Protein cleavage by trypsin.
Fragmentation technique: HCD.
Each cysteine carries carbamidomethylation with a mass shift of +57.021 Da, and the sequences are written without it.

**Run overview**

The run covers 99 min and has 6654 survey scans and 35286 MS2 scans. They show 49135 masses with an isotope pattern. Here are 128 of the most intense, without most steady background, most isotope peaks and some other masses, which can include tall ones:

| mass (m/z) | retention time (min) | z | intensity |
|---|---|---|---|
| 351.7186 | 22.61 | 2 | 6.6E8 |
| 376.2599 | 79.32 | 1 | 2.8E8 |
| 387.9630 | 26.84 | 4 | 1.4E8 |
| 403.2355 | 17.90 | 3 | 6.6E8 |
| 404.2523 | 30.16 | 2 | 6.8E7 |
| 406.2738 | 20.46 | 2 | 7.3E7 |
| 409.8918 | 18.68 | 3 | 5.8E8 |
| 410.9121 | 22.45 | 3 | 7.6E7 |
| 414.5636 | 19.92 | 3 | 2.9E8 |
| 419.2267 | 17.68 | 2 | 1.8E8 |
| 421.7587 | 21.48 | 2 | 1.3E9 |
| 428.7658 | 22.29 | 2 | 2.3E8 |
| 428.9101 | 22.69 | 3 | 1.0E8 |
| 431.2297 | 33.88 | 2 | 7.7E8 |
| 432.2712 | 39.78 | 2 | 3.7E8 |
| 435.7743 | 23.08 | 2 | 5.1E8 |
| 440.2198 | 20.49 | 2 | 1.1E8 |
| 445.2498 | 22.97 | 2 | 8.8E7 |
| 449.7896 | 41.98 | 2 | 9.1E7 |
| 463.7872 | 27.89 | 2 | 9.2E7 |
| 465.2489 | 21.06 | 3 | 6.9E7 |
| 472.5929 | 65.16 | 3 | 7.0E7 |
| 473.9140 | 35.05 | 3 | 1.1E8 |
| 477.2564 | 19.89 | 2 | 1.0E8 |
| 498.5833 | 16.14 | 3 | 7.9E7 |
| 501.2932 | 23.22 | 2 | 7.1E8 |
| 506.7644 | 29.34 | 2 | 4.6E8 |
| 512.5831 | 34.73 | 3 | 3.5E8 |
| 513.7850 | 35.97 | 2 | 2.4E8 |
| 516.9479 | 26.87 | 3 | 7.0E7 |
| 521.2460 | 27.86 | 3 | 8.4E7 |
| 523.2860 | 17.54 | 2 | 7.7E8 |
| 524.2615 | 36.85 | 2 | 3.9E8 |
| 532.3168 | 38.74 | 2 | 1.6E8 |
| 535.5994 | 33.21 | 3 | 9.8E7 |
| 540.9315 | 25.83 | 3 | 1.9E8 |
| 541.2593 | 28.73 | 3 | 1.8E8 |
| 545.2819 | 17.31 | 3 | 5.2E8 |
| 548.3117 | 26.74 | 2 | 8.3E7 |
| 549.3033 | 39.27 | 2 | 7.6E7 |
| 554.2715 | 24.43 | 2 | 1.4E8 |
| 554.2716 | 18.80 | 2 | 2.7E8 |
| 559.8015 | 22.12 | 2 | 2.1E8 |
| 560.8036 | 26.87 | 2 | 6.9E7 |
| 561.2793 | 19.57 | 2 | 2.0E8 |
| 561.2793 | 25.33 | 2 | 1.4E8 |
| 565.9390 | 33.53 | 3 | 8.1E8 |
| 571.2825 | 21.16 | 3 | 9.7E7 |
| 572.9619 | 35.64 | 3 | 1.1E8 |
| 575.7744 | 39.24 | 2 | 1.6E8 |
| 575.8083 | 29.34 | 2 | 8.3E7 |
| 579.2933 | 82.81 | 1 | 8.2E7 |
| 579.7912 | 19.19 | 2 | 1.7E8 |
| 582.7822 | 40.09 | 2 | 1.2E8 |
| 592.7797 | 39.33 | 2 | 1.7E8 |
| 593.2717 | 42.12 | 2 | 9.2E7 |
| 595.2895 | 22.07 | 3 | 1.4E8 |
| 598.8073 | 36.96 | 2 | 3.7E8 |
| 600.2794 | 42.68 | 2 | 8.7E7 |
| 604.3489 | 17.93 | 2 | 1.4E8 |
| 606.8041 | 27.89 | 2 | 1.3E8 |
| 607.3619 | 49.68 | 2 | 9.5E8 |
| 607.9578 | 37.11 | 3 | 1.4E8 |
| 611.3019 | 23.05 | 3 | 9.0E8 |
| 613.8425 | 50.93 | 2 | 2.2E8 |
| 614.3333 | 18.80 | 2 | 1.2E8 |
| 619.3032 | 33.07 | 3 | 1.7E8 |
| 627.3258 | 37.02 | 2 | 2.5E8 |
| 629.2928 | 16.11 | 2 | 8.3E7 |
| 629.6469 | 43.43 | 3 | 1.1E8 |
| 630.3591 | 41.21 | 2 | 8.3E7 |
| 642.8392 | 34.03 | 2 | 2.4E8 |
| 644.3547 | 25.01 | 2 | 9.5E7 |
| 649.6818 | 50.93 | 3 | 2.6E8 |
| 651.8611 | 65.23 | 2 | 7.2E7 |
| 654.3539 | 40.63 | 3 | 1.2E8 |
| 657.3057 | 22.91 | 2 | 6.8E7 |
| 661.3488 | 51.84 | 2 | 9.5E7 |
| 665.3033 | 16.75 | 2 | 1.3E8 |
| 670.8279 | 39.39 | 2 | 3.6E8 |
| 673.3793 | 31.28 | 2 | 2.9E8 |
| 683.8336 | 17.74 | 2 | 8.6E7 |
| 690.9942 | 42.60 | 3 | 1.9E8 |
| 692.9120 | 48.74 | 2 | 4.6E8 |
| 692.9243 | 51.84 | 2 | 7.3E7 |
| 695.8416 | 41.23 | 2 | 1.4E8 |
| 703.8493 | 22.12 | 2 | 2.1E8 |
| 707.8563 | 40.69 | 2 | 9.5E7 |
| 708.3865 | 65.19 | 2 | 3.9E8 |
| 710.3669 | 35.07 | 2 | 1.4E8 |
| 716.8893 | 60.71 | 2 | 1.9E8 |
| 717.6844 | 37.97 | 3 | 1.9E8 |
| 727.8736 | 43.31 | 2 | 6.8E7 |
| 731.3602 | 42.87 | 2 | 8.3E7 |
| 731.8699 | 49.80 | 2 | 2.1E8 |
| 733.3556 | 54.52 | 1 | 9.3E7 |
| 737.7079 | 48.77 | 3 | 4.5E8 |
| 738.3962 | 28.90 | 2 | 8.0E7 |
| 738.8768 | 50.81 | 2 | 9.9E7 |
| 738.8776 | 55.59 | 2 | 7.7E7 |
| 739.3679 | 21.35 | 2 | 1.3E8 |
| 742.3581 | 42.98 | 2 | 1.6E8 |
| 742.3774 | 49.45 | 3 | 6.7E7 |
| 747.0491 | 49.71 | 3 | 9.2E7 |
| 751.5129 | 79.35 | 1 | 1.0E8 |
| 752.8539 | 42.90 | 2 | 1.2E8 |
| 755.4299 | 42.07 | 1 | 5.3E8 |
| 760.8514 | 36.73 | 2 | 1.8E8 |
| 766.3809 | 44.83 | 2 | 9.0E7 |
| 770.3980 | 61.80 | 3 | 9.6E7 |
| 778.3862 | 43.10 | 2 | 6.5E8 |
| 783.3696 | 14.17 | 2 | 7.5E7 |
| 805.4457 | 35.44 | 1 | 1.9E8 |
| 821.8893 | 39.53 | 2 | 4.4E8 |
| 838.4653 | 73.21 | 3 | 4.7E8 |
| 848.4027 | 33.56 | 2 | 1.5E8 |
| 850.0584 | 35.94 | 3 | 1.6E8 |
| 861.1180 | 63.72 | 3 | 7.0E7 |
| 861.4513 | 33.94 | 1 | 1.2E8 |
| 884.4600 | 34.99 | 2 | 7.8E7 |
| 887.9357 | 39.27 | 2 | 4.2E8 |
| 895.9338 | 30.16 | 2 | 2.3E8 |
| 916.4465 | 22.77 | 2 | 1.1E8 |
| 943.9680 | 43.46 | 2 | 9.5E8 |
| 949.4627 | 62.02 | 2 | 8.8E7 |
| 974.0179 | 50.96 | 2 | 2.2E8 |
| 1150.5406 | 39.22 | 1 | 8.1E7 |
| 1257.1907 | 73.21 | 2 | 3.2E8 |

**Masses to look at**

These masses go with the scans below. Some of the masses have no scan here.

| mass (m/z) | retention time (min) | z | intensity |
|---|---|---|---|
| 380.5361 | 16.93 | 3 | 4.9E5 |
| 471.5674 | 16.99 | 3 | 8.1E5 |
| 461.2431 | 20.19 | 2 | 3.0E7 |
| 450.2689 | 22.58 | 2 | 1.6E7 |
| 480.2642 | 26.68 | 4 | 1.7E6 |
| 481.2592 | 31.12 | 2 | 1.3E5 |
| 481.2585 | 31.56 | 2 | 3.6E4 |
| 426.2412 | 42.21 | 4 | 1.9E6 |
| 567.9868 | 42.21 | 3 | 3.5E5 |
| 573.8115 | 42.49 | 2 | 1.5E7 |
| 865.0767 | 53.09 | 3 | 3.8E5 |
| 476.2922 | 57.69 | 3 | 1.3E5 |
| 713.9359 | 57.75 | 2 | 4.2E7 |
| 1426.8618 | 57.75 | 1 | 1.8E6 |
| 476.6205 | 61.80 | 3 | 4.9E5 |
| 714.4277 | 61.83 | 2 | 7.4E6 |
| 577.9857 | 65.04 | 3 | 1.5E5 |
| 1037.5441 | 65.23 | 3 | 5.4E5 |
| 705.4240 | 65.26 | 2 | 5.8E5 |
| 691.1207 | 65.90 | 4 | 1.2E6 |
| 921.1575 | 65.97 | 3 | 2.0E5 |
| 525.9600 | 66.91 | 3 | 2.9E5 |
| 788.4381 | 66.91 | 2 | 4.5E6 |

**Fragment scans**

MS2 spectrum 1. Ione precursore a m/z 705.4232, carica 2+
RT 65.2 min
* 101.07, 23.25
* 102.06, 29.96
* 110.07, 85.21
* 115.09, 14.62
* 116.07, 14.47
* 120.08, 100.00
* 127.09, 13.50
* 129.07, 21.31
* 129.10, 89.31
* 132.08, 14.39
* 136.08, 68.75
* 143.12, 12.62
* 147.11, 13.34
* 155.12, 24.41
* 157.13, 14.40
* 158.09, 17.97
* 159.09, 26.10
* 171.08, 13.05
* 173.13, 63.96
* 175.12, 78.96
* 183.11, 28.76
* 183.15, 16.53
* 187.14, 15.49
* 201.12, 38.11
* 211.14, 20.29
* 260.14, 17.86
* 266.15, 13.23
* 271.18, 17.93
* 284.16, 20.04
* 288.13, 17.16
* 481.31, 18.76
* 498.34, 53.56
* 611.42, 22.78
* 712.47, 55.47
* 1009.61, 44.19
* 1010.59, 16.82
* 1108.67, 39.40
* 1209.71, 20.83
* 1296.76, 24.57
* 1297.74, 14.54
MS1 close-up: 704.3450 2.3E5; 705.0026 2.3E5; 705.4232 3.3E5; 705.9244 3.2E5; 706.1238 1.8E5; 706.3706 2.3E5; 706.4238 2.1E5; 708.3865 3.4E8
Matched peaks: y1+ = 175.12, y4+ = 498.34, y5+ = 611.42, y6+ = 712.47, y9+ = 1009.61, y10+ = 1108.67, y11+ = 1209.71, y12+ = 1296.76, b2+ = 201.12, y1-NH3+ = 158.09, y2-NH3+ = 271.18, y4-NH3+ = 481.31, b2-H2O+ = 183.11, b3-H2O+ = 284.16, a2+ = 173.13, internal LP-CO = 183.15, internal LP = 211.14
Top candidate: ISTVN[Ammonia-loss]SLTLPILR
How sure: moderate, 70%

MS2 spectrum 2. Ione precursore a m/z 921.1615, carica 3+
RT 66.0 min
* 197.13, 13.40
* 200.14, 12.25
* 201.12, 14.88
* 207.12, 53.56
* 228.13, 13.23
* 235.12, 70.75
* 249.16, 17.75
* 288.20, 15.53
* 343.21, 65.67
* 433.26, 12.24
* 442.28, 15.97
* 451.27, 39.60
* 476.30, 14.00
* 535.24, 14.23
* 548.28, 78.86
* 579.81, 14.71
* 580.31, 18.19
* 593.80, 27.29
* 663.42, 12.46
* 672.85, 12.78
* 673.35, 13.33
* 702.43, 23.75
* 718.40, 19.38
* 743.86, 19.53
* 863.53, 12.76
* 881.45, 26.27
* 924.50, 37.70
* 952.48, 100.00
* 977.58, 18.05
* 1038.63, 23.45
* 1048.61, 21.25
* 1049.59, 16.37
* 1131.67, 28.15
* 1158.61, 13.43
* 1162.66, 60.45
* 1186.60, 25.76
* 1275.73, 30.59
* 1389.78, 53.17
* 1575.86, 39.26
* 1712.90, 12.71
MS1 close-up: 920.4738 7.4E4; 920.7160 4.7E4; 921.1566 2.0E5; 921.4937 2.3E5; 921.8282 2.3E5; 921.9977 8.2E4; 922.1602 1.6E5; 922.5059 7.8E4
Matched peaks: y2+ = 288.20, y5+ = 663.42, y7+ = 863.53, y8+ = 977.58, y9+ = 1048.61, y10+ = 1162.66, y11+ = 1275.73, y12+ = 1389.78, y13+ = 1575.86, y14+ = 1712.90, b3+ = 433.26, b4+ = 548.28, b7+ = 881.45, b8+ = 952.48, b10+ = 1186.60, b10++ = 593.80, b12++ = 743.86, a2+ = 249.16, a8+ = 924.50, internal NI-CO = 200.14, internal SL = 201.12, internal PH-CO = 207.12, internal NI = 228.13, internal PH = 235.12, internal PHWN = 535.24
Top candidate: LYRN[Deamidated]GIYAPHWNINANSLLYVIR
How sure: high, 95%

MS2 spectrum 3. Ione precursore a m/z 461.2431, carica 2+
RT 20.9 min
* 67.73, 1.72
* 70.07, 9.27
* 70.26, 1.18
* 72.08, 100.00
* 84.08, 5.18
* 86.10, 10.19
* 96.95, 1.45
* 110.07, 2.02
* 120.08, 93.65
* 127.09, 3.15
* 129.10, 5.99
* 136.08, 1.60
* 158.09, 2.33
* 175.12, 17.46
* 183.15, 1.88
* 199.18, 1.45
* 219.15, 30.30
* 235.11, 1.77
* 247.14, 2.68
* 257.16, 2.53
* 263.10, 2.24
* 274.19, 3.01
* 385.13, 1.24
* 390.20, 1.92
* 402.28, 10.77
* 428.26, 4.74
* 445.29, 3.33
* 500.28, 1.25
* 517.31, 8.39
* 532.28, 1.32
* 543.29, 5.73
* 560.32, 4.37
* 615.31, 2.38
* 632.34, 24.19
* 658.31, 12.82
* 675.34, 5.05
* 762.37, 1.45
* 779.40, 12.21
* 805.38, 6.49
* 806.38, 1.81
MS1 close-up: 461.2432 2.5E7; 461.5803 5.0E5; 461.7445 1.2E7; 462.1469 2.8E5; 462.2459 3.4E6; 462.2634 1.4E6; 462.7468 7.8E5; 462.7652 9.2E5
Matched peaks: y1+ = 175.12, y2+ = 274.19, y3+ = 402.28, y4+ = 517.31, y5+ = 632.34, y6+ = 779.40, y6++ = 390.20, y1-NH3+ = 158.09, y2-NH3+ = 257.16, y4-NH3+ = 500.28, y5-NH3+ = 615.31, y6-NH3+ = 762.37, internal FD-CO = 235.11, internal FD = 263.10, imm. V = 72.08, imm. K-NH3 = 84.08, imm. F = 120.08
Top candidate: [Carbamyl]-VFDDKVR
How sure: high, 85%

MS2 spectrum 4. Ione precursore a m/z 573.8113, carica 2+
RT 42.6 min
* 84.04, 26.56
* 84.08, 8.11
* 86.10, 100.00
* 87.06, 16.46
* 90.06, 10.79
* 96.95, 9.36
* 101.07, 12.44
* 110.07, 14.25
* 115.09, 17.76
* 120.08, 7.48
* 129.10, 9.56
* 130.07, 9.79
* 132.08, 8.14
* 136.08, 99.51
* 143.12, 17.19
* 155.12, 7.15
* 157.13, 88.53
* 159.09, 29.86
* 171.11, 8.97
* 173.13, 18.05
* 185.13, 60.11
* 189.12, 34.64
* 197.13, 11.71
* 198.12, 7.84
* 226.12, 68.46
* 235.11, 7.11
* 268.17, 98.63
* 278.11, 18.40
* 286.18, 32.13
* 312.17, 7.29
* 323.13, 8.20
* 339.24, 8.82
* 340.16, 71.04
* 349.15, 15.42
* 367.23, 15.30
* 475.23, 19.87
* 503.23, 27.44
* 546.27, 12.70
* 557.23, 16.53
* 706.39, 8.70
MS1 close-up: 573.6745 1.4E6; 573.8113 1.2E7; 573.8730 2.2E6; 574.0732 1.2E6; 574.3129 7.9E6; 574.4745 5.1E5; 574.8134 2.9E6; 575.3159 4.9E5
Matched peaks: y1+ = 90.06, y2+ = 189.12, b2+ = 185.13, b3+ = 286.18, y2-H2O+ = 171.11, b3-H2O+ = 268.17, b4-H2O+ = 367.23, b7-H2O+ = 706.39, a2+ = 157.13, internal VP = 197.13, internal PQ-CO = 198.12, internal PQ = 226.12, internal YA = 235.11, internal NY = 278.11, internal PQN = 340.16, internal NYA = 349.15, internal PQNY = 503.23, imm. Q-NH3 = 84.04, imm. L/I = 86.10, imm. N = 87.06, imm. Q = 101.07, imm. Y = 136.08
Top candidate: ALTVPQNYAVA
How sure: low, 55%

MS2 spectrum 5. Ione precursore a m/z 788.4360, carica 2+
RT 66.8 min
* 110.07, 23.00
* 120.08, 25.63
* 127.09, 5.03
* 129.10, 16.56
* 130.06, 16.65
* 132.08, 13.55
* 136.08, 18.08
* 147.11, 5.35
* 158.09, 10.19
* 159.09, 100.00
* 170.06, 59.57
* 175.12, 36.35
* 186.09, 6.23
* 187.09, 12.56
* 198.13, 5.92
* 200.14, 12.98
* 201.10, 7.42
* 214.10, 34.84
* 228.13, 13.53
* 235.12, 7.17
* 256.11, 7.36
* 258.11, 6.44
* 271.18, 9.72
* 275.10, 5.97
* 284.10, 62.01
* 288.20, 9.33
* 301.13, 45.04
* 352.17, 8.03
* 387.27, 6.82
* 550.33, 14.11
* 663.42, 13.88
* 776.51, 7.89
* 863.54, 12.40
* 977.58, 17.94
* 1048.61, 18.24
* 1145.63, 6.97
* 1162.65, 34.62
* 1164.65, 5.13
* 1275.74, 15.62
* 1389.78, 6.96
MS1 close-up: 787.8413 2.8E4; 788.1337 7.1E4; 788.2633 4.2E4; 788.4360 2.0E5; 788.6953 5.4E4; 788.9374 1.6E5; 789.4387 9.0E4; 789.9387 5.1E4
Relative to scan 2, this peptide measures about 1185.61 Da lighter. The peaks in common include that scan's y2+, y5+, y7+, y8+, y9+, y10+, y11+ and y12+.
Matched peaks: y1+ = 175.12, y2+ = 288.20, y3+ = 387.27, y4+ = 550.33, y5+ = 663.42, y6+ = 776.51, y7+ = 863.54, y8+ = 977.58, y9+ = 1048.61, y10+ = 1162.65, y11+ = 1275.74, y12+ = 1389.78, b2+ = 301.13, y1-NH3+ = 158.09, y2-NH3+ = 271.18, y10-NH3+ = 1145.63, b2-NH3+ = 284.10, internal NA = 186.09, internal NI-CO = 200.14, internal NI = 228.13, imm. Y = 136.08, imm. W = 159.09
Top candidate: WNINANSLLYVIR
How sure: very high, 99%

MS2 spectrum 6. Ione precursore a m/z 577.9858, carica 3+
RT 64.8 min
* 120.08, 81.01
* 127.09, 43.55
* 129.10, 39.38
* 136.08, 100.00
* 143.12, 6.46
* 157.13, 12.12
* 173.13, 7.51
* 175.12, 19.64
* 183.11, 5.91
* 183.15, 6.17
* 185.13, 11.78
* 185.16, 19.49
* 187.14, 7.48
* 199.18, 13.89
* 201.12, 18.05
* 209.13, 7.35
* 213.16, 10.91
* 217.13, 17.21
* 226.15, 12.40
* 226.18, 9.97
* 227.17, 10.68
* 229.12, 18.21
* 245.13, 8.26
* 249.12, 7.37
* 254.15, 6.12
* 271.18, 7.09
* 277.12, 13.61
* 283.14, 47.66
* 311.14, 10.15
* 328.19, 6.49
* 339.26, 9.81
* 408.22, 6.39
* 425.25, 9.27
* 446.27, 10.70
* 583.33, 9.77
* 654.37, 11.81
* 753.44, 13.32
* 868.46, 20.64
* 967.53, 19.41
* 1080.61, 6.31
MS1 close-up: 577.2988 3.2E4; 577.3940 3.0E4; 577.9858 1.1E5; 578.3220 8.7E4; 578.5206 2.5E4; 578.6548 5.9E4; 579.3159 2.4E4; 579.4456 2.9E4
Matched peaks: y1+ = 175.12, y4+ = 446.27, y5+ = 583.33, y6+ = 654.37, y7+ = 753.44, y8+ = 868.46, y9+ = 967.53, y10+ = 1080.61, b2+ = 311.14, y2-NH3+ = 271.18, a2+ = 283.14, internal AI-CO = 157.13, internal AI = 185.13, internal VI-CO = 185.16, internal IL-CO = 199.18, internal EV-CO = 201.12, internal VI = 213.16, internal IL = 227.17, internal EV = 229.12, internal FE-CO = 249.12, internal FE = 277.12, internal LVD = 328.19, imm. F = 120.08, imm. Y = 136.08
Top candidate: YFEVILVDVAHSAIR
How sure: high, 90%
Other candidates: YFEVILVDVAHTAVR (very low, 5%)
More than one sequence is compatible with the scan.

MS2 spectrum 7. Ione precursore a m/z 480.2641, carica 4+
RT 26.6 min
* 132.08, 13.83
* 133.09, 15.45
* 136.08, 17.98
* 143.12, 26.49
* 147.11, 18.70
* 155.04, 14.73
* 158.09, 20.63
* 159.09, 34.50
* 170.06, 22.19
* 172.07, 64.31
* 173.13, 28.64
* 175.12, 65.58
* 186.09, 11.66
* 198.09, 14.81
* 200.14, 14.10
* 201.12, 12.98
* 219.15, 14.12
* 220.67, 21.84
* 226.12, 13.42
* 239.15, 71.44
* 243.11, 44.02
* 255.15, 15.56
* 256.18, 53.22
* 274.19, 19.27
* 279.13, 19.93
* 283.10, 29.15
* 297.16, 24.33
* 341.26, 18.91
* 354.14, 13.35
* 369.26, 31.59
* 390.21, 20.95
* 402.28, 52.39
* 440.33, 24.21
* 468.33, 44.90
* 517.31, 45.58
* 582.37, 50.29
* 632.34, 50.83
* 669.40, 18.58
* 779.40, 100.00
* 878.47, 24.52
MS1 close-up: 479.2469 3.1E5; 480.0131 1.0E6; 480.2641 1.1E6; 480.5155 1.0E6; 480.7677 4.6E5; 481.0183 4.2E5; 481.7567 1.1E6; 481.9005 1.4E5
Matched peaks: y1+ = 175.12, y2+ = 274.19, y3+ = 402.28, y4+ = 517.31, y5+ = 632.34, y6+ = 779.40, y6++ = 390.21, y7+ = 878.47, b2+ = 256.18, b3+ = 369.26, b4+ = 468.33, b5+ = 582.37, b6+ = 669.40, y1-NH3+ = 158.09, b2-NH3+ = 239.15, a3+ = 341.26, a4+ = 440.33, internal GN = 172.07, internal QG = 186.09, internal GNA = 243.11
Top candidate: VRIVNSQGNAVFDDKVR with an M+1 precursor
How sure: very high, 99%

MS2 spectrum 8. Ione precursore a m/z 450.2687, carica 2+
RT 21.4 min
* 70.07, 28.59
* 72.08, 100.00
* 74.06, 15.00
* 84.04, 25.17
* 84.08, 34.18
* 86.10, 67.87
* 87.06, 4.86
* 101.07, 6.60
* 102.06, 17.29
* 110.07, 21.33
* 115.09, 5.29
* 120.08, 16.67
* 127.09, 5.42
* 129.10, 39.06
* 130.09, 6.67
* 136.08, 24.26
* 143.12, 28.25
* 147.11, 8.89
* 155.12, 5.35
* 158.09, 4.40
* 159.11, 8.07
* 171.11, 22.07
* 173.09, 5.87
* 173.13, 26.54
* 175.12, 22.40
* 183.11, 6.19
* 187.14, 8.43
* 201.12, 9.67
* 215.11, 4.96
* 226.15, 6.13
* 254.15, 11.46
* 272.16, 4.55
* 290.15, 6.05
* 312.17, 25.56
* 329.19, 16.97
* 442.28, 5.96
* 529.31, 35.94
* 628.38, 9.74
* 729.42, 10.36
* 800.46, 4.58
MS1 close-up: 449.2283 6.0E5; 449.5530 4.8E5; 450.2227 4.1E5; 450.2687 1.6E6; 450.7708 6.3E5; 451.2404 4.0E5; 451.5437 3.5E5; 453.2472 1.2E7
Matched peaks: y1+ = 175.12, y5+ = 529.31, y8+ = 800.46, b2+ = 201.12, b3+ = 272.16, y1-NH3+ = 158.09, b2-H2O+ = 183.11, b3-H2O+ = 254.15, a2+ = 173.13, imm. P = 70.07, imm. V = 72.08, imm. T = 74.06
Top candidate: VTAVVASPR
How sure: high, 95%

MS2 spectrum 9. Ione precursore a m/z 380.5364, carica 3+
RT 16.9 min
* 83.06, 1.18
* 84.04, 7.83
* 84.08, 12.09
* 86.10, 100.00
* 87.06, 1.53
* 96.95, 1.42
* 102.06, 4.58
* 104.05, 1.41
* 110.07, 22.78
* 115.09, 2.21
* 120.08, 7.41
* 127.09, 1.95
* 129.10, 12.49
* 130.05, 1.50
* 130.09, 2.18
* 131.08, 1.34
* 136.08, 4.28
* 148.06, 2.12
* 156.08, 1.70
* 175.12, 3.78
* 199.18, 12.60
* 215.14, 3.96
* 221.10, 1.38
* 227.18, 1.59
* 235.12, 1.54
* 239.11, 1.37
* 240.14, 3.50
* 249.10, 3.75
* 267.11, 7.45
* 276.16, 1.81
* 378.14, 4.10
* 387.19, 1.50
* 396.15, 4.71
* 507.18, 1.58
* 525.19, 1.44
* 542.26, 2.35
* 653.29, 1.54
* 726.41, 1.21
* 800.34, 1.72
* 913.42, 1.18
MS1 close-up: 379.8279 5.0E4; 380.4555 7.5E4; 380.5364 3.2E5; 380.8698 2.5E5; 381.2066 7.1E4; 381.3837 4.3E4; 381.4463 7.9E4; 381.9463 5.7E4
Matched peaks: y1+ = 148.06, y2+ = 276.16, y4+ = 542.26, y6+ = 800.34, y7+ = 913.42, b2+ = 227.18, y1-H2O+ = 130.05, y3-H2O+ = 387.19, y5-H2O+ = 653.29, a2+ = 199.18, internal EH-CO = 239.11, internal EH-H2O = 249.10, internal EH = 267.11, internal EEH-H2O = 378.14, internal EEH = 396.15, internal EEHE = 525.19, imm. E-H2O = 84.04, imm. K-NH3 = 84.08, imm. L/I = 86.10, imm. E = 102.06, imm. H = 110.07
Top candidate: ILLEEHEKE
How sure: moderate, 80%

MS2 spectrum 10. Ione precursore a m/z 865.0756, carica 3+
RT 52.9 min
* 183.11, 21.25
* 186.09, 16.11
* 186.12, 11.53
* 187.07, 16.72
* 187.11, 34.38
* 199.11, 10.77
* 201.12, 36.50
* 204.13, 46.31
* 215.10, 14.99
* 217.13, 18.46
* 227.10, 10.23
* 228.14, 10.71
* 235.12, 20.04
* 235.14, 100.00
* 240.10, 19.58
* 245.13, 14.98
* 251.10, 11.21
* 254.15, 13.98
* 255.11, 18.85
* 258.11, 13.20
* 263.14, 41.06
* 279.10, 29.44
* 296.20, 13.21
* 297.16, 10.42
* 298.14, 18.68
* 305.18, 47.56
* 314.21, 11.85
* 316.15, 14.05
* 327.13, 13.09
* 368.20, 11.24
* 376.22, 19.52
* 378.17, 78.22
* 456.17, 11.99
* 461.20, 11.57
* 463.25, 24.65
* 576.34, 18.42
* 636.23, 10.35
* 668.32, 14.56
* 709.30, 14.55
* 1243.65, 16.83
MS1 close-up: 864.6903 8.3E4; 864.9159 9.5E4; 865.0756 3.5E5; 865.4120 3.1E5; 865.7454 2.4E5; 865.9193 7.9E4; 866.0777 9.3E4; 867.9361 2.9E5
Matched peaks: y2+ = 204.13, y3+ = 305.18, y4+ = 376.22, y5+ = 463.25, y6+ = 576.34, y13+ = 1243.65, b2+ = 263.14, b3+ = 378.17, y2-H2O+ = 186.12, y2-NH3+ = 187.11, b2-H2O+ = 245.13, a2+ = 235.14, internal VT-H2O = 183.11, internal TP = 199.11, internal VT = 201.12, internal DV = 215.10, internal HP = 235.12, internal YD-CO = 251.10, internal YD = 279.10, internal LLS-H2O = 296.20, internal DVT-H2O = 298.14, internal LLS = 314.21, internal DVT = 316.15, internal PGGD = 327.13, internal PGGDE = 456.17
Top candidate: VYDVTPFM[Oxidation]EDHPGGDEVLLSATGK
How sure: moderate, 75%
Other candidates: VYDVTPFMEDH[Oxidation]PGGDEVLLSATGK (very low, 5%)
Localization is not certain.

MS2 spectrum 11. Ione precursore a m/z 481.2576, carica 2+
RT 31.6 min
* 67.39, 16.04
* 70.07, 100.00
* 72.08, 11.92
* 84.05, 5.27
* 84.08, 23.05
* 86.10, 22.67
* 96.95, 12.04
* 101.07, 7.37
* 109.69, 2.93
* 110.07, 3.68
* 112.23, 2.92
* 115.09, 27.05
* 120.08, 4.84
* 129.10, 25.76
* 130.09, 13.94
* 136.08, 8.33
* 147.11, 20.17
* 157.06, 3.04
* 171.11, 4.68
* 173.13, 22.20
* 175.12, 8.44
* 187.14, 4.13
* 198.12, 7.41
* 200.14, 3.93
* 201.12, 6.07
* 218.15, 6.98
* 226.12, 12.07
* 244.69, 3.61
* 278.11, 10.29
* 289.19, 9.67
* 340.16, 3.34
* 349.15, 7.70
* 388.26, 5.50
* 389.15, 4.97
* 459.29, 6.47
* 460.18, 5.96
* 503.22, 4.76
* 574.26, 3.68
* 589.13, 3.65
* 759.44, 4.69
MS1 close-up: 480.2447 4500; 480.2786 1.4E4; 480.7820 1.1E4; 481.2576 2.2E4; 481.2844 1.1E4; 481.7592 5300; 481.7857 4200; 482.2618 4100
Matched peaks: y1+ = 147.11, y2+ = 218.15, y3+ = 289.19, y4+ = 388.26, y5+ = 459.29, b2+ = 226.12, b3+ = 340.16, b4+ = 503.22, b5+ = 574.26, y1-H2O+ = 129.10, y1-NH3+ = 130.09, y2-H2O+ = 200.14, y2-NH3+ = 201.12, a2+ = 198.12, internal AV = 171.11, internal NY = 278.11, internal NYA = 349.15, imm. P = 70.07, imm. V = 72.08, imm. Q-NH3 = 84.05, imm. K-NH3 = 84.08, imm. Q = 101.07, imm. Y = 136.08
Top candidate: PQNYAVAAK
How sure: very high, 99%

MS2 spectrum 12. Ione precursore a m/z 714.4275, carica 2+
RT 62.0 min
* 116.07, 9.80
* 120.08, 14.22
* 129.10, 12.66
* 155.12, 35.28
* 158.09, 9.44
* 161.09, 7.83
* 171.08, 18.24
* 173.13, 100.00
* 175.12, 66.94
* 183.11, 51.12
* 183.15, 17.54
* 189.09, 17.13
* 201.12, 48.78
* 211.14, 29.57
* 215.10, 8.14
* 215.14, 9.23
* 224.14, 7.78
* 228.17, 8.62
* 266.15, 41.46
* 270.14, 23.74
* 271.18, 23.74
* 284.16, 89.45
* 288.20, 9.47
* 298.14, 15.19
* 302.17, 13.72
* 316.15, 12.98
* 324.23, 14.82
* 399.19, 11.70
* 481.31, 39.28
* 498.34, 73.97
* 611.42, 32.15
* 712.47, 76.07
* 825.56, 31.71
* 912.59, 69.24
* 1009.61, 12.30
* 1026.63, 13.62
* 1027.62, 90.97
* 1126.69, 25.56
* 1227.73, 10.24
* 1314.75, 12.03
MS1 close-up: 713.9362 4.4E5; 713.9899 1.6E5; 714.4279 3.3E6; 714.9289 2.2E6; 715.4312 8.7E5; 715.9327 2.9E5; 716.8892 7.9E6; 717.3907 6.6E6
Matched peaks: y1+ = 175.12, y2+ = 288.20, y4+ = 498.34, y5+ = 611.42, y6+ = 712.47, y7+ = 825.56, y8+ = 912.59, y9+ = 1027.62, y10+ = 1126.69, y11+ = 1227.73, y12+ = 1314.75, b2+ = 201.12, b3+ = 302.17, y1-NH3+ = 158.09, y2-NH3+ = 271.18, y4-NH3+ = 481.31, y9-H2O+ = 1009.61, b2-H2O+ = 183.11, b3-H2O+ = 284.16, a2+ = 173.13, internal ST-CO = 161.09, internal ST-H2O = 171.08, internal LP-CO = 183.15, internal ST = 189.09, internal LP = 211.14, internal VN[Deamidated] = 215.10, internal LT = 215.14, internal TVN[Deamidated]-H2O = 298.14, internal TVN[Deamidated] = 316.15, internal LPI = 324.23
Top candidate: ISTVN[Deamidated]SLTLPILR
How sure: very high, 98%

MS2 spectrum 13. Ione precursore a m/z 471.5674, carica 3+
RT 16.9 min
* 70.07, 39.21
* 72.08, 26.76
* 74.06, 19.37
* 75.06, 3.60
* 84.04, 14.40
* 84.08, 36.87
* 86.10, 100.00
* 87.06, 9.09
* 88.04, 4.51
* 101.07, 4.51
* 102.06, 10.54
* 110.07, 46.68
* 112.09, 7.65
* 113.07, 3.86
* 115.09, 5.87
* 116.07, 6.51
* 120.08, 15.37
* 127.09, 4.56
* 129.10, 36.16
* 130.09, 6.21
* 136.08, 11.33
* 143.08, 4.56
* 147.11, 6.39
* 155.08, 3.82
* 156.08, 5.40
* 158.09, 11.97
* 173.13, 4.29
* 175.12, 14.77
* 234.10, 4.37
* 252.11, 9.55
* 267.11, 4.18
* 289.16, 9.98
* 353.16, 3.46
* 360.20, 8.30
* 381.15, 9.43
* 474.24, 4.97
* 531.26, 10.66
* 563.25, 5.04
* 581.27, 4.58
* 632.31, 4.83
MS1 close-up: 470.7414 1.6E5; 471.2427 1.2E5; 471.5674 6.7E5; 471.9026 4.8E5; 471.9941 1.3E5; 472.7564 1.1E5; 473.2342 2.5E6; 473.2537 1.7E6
Matched peaks: y1+ = 175.12, y3+ = 289.16, y4+ = 360.20, y5+ = 474.24, y6+ = 531.26, y7+ = 632.31, b3+ = 252.11, b4+ = 381.15, b6+ = 581.27, y1-NH3+ = 158.09, b3-H2O+ = 234.10, b6-H2O+ = 563.25, a2+ = 87.06, a4+ = 353.16, internal HE = 267.11, imm. T = 74.06, imm. E-H2O = 84.04, imm. L/I = 86.10, imm. E = 102.06, imm. H = 110.07, imm. R-NH3 = 112.09
Top candidate: GGHELSLSTGNAGGR
How sure: very high, 99%

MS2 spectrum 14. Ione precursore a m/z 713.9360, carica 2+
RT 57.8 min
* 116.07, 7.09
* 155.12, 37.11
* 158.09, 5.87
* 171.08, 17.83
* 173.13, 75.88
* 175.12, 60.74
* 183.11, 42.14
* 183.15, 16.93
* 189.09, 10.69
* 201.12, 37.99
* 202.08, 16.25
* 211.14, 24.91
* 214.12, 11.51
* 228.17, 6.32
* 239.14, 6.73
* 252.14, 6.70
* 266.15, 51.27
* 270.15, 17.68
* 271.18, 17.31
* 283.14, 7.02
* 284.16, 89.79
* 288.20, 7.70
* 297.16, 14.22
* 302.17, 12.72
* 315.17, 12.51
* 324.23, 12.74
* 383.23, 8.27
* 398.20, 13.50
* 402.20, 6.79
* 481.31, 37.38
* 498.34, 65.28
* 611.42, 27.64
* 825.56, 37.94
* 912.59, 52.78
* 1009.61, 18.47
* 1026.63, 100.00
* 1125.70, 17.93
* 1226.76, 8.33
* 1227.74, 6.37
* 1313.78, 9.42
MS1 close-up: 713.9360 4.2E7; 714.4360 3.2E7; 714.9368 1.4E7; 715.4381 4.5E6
Compared with scan 12, the neutral mass is about 0.98 Da lighter. Recurring here: that scan's b2+, b3+, y1+, y2+, y4+, y5+, y7+ and y8+. Shifted by that mass: that scan's y9+ to 1026.63, y10+ to 1125.70, y11+ to 1226.76, y12+ to 1313.78.
Matched peaks: y1+ = 175.12, y2+ = 288.20, y4+ = 498.34, y5+ = 611.42, y7+ = 825.56, y8+ = 912.59, y9+ = 1026.63, y10+ = 1125.70, y11+ = 1226.76, y12+ = 1313.78, b2+ = 201.12, b3+ = 302.17, y1-NH3+ = 158.09, y2-NH3+ = 271.18, y4-NH3+ = 481.31, y9-NH3+ = 1009.61, b2-H2O+ = 183.11, b3-H2O+ = 284.16, b4-H2O+ = 383.23, a2+ = 173.13, internal ST-H2O = 171.08, internal LP-CO = 183.15, internal ST = 189.09, internal NS = 202.08, internal LP = 211.14, internal VN = 214.12, internal TVN-H2O = 297.16, internal TVN = 315.17, internal LPI = 324.23, internal STVN = 402.20
Top candidate: ISTVNSLTLPILR
How sure: very high, 99%

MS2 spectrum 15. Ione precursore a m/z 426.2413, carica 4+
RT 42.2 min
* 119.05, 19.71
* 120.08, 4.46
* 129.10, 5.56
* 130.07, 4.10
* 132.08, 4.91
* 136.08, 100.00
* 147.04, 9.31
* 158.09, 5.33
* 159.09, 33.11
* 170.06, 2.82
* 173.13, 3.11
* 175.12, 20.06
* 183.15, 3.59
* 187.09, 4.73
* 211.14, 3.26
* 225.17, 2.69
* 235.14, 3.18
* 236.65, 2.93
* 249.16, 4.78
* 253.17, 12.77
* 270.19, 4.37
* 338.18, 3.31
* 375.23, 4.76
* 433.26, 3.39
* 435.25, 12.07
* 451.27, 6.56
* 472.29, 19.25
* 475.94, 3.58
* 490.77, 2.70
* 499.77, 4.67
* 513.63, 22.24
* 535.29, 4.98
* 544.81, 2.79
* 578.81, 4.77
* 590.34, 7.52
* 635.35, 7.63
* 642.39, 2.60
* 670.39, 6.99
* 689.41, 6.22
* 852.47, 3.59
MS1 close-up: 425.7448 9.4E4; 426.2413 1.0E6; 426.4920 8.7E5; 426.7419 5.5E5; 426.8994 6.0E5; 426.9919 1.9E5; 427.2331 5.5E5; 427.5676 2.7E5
Matched peaks: y1+ = 175.12, y2+ = 338.18, y3+ = 451.27, y6++ = 435.25, y7++ = 499.77, y8++ = 535.29, y9++ = 578.81, y10++ = 635.35, y11+++ = 475.94, y12+++ = 513.63, b3+ = 433.26, y1-NH3+ = 158.09, y4-NH3+ = 590.34, y5-NH3+ = 689.41, y6-NH3+ = 852.47, y7-H2O++ = 490.77, a2+ = 249.16, internal LR = 270.19, imm. Y = 136.08
Top candidate: YLRLSAEYVRLYR
How sure: very high, 99%

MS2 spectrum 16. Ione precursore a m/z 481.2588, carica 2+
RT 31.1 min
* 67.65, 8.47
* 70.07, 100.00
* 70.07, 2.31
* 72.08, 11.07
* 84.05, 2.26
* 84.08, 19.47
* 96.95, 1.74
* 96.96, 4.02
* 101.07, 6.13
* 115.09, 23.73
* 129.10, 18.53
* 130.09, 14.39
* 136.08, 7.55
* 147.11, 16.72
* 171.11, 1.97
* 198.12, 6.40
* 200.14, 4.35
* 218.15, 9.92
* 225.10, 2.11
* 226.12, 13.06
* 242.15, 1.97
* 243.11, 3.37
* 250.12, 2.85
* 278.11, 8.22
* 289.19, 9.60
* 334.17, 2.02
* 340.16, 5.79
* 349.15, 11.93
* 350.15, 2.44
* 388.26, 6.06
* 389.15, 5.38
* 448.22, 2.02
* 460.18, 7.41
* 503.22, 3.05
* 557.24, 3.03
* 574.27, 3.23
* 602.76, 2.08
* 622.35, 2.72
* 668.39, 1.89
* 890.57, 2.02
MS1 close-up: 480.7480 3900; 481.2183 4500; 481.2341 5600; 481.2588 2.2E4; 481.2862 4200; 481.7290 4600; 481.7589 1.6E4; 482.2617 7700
Same precursor as scan 11 and at about the same time. Recurring here: that scan's b2+, b3+, b4+, b5+, y1+, y2+, y3+ and y4+.
Matched peaks: y1+ = 147.11, y2+ = 218.15, y3+ = 289.19, y4+ = 388.26, y6+ = 622.35, b2+ = 226.12, b3+ = 340.16, b4+ = 503.22, b5+ = 574.27, y1-H2O+ = 129.10, y1-NH3+ = 130.09, y2-H2O+ = 200.14, b5-NH3+ = 557.24, a2+ = 198.12, internal AV = 171.11, internal AVA = 242.15, internal QN = 243.11, internal NY-CO = 250.12, internal NY = 278.11, internal YAV = 334.17, internal NYA = 349.15, internal NYAV = 448.22, imm. P = 70.07, imm. V = 72.08, imm. Q-NH3 = 84.05, imm. K-NH3 = 84.08, imm. Q = 101.07, imm. Y = 136.08
Top candidate: PQNYAVAAK
How sure: very high, 99%

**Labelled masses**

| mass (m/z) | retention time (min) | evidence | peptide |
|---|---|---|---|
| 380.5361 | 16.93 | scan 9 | ILLEEHEKE (uncertain) |
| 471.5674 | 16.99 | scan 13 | GGHELSLSTGNAGGR |
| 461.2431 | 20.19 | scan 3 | [Carbamyl]-VFDDKVR |
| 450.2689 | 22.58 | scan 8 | VTAVVASPR |
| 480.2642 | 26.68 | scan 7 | VRIVNSQGNAVFDDKVR with an M+1 precursor |
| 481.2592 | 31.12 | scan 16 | PQNYAVAAK |
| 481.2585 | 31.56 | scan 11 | PQNYAVAAK |
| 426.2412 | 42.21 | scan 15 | YLRLSAEYVRLYR |
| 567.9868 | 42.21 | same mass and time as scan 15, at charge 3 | YLRLSAEYVRLYR |
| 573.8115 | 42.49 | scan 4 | ALTVPQNYAVA (uncertain) |
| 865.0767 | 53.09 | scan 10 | VYDVTPFM[Oxidation]EDHPGGDEVLLSATGK (site uncertain) |
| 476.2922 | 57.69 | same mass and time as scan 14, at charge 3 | ISTVNSLTLPILR |
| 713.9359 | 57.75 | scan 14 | ISTVNSLTLPILR |
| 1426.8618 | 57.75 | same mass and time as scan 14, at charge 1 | ISTVNSLTLPILR |
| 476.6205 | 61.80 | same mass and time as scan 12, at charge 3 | ISTVN[Deamidated]SLTLPILR |
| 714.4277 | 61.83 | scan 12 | ISTVN[Deamidated]SLTLPILR |
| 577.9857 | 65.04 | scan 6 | YFEVILVDVAHSAIR |
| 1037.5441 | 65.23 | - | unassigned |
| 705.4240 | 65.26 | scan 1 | ISTVN[Ammonia-loss]SLTLPILR (uncertain) |
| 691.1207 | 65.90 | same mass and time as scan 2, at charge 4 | LYRN[Deamidated]GIYAPHWNINANSLLYVIR |
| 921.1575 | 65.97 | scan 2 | LYRN[Deamidated]GIYAPHWNINANSLLYVIR |
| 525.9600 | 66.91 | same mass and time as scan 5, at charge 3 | WNINANSLLYVIR |
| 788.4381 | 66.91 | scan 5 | WNINANSLLYVIR |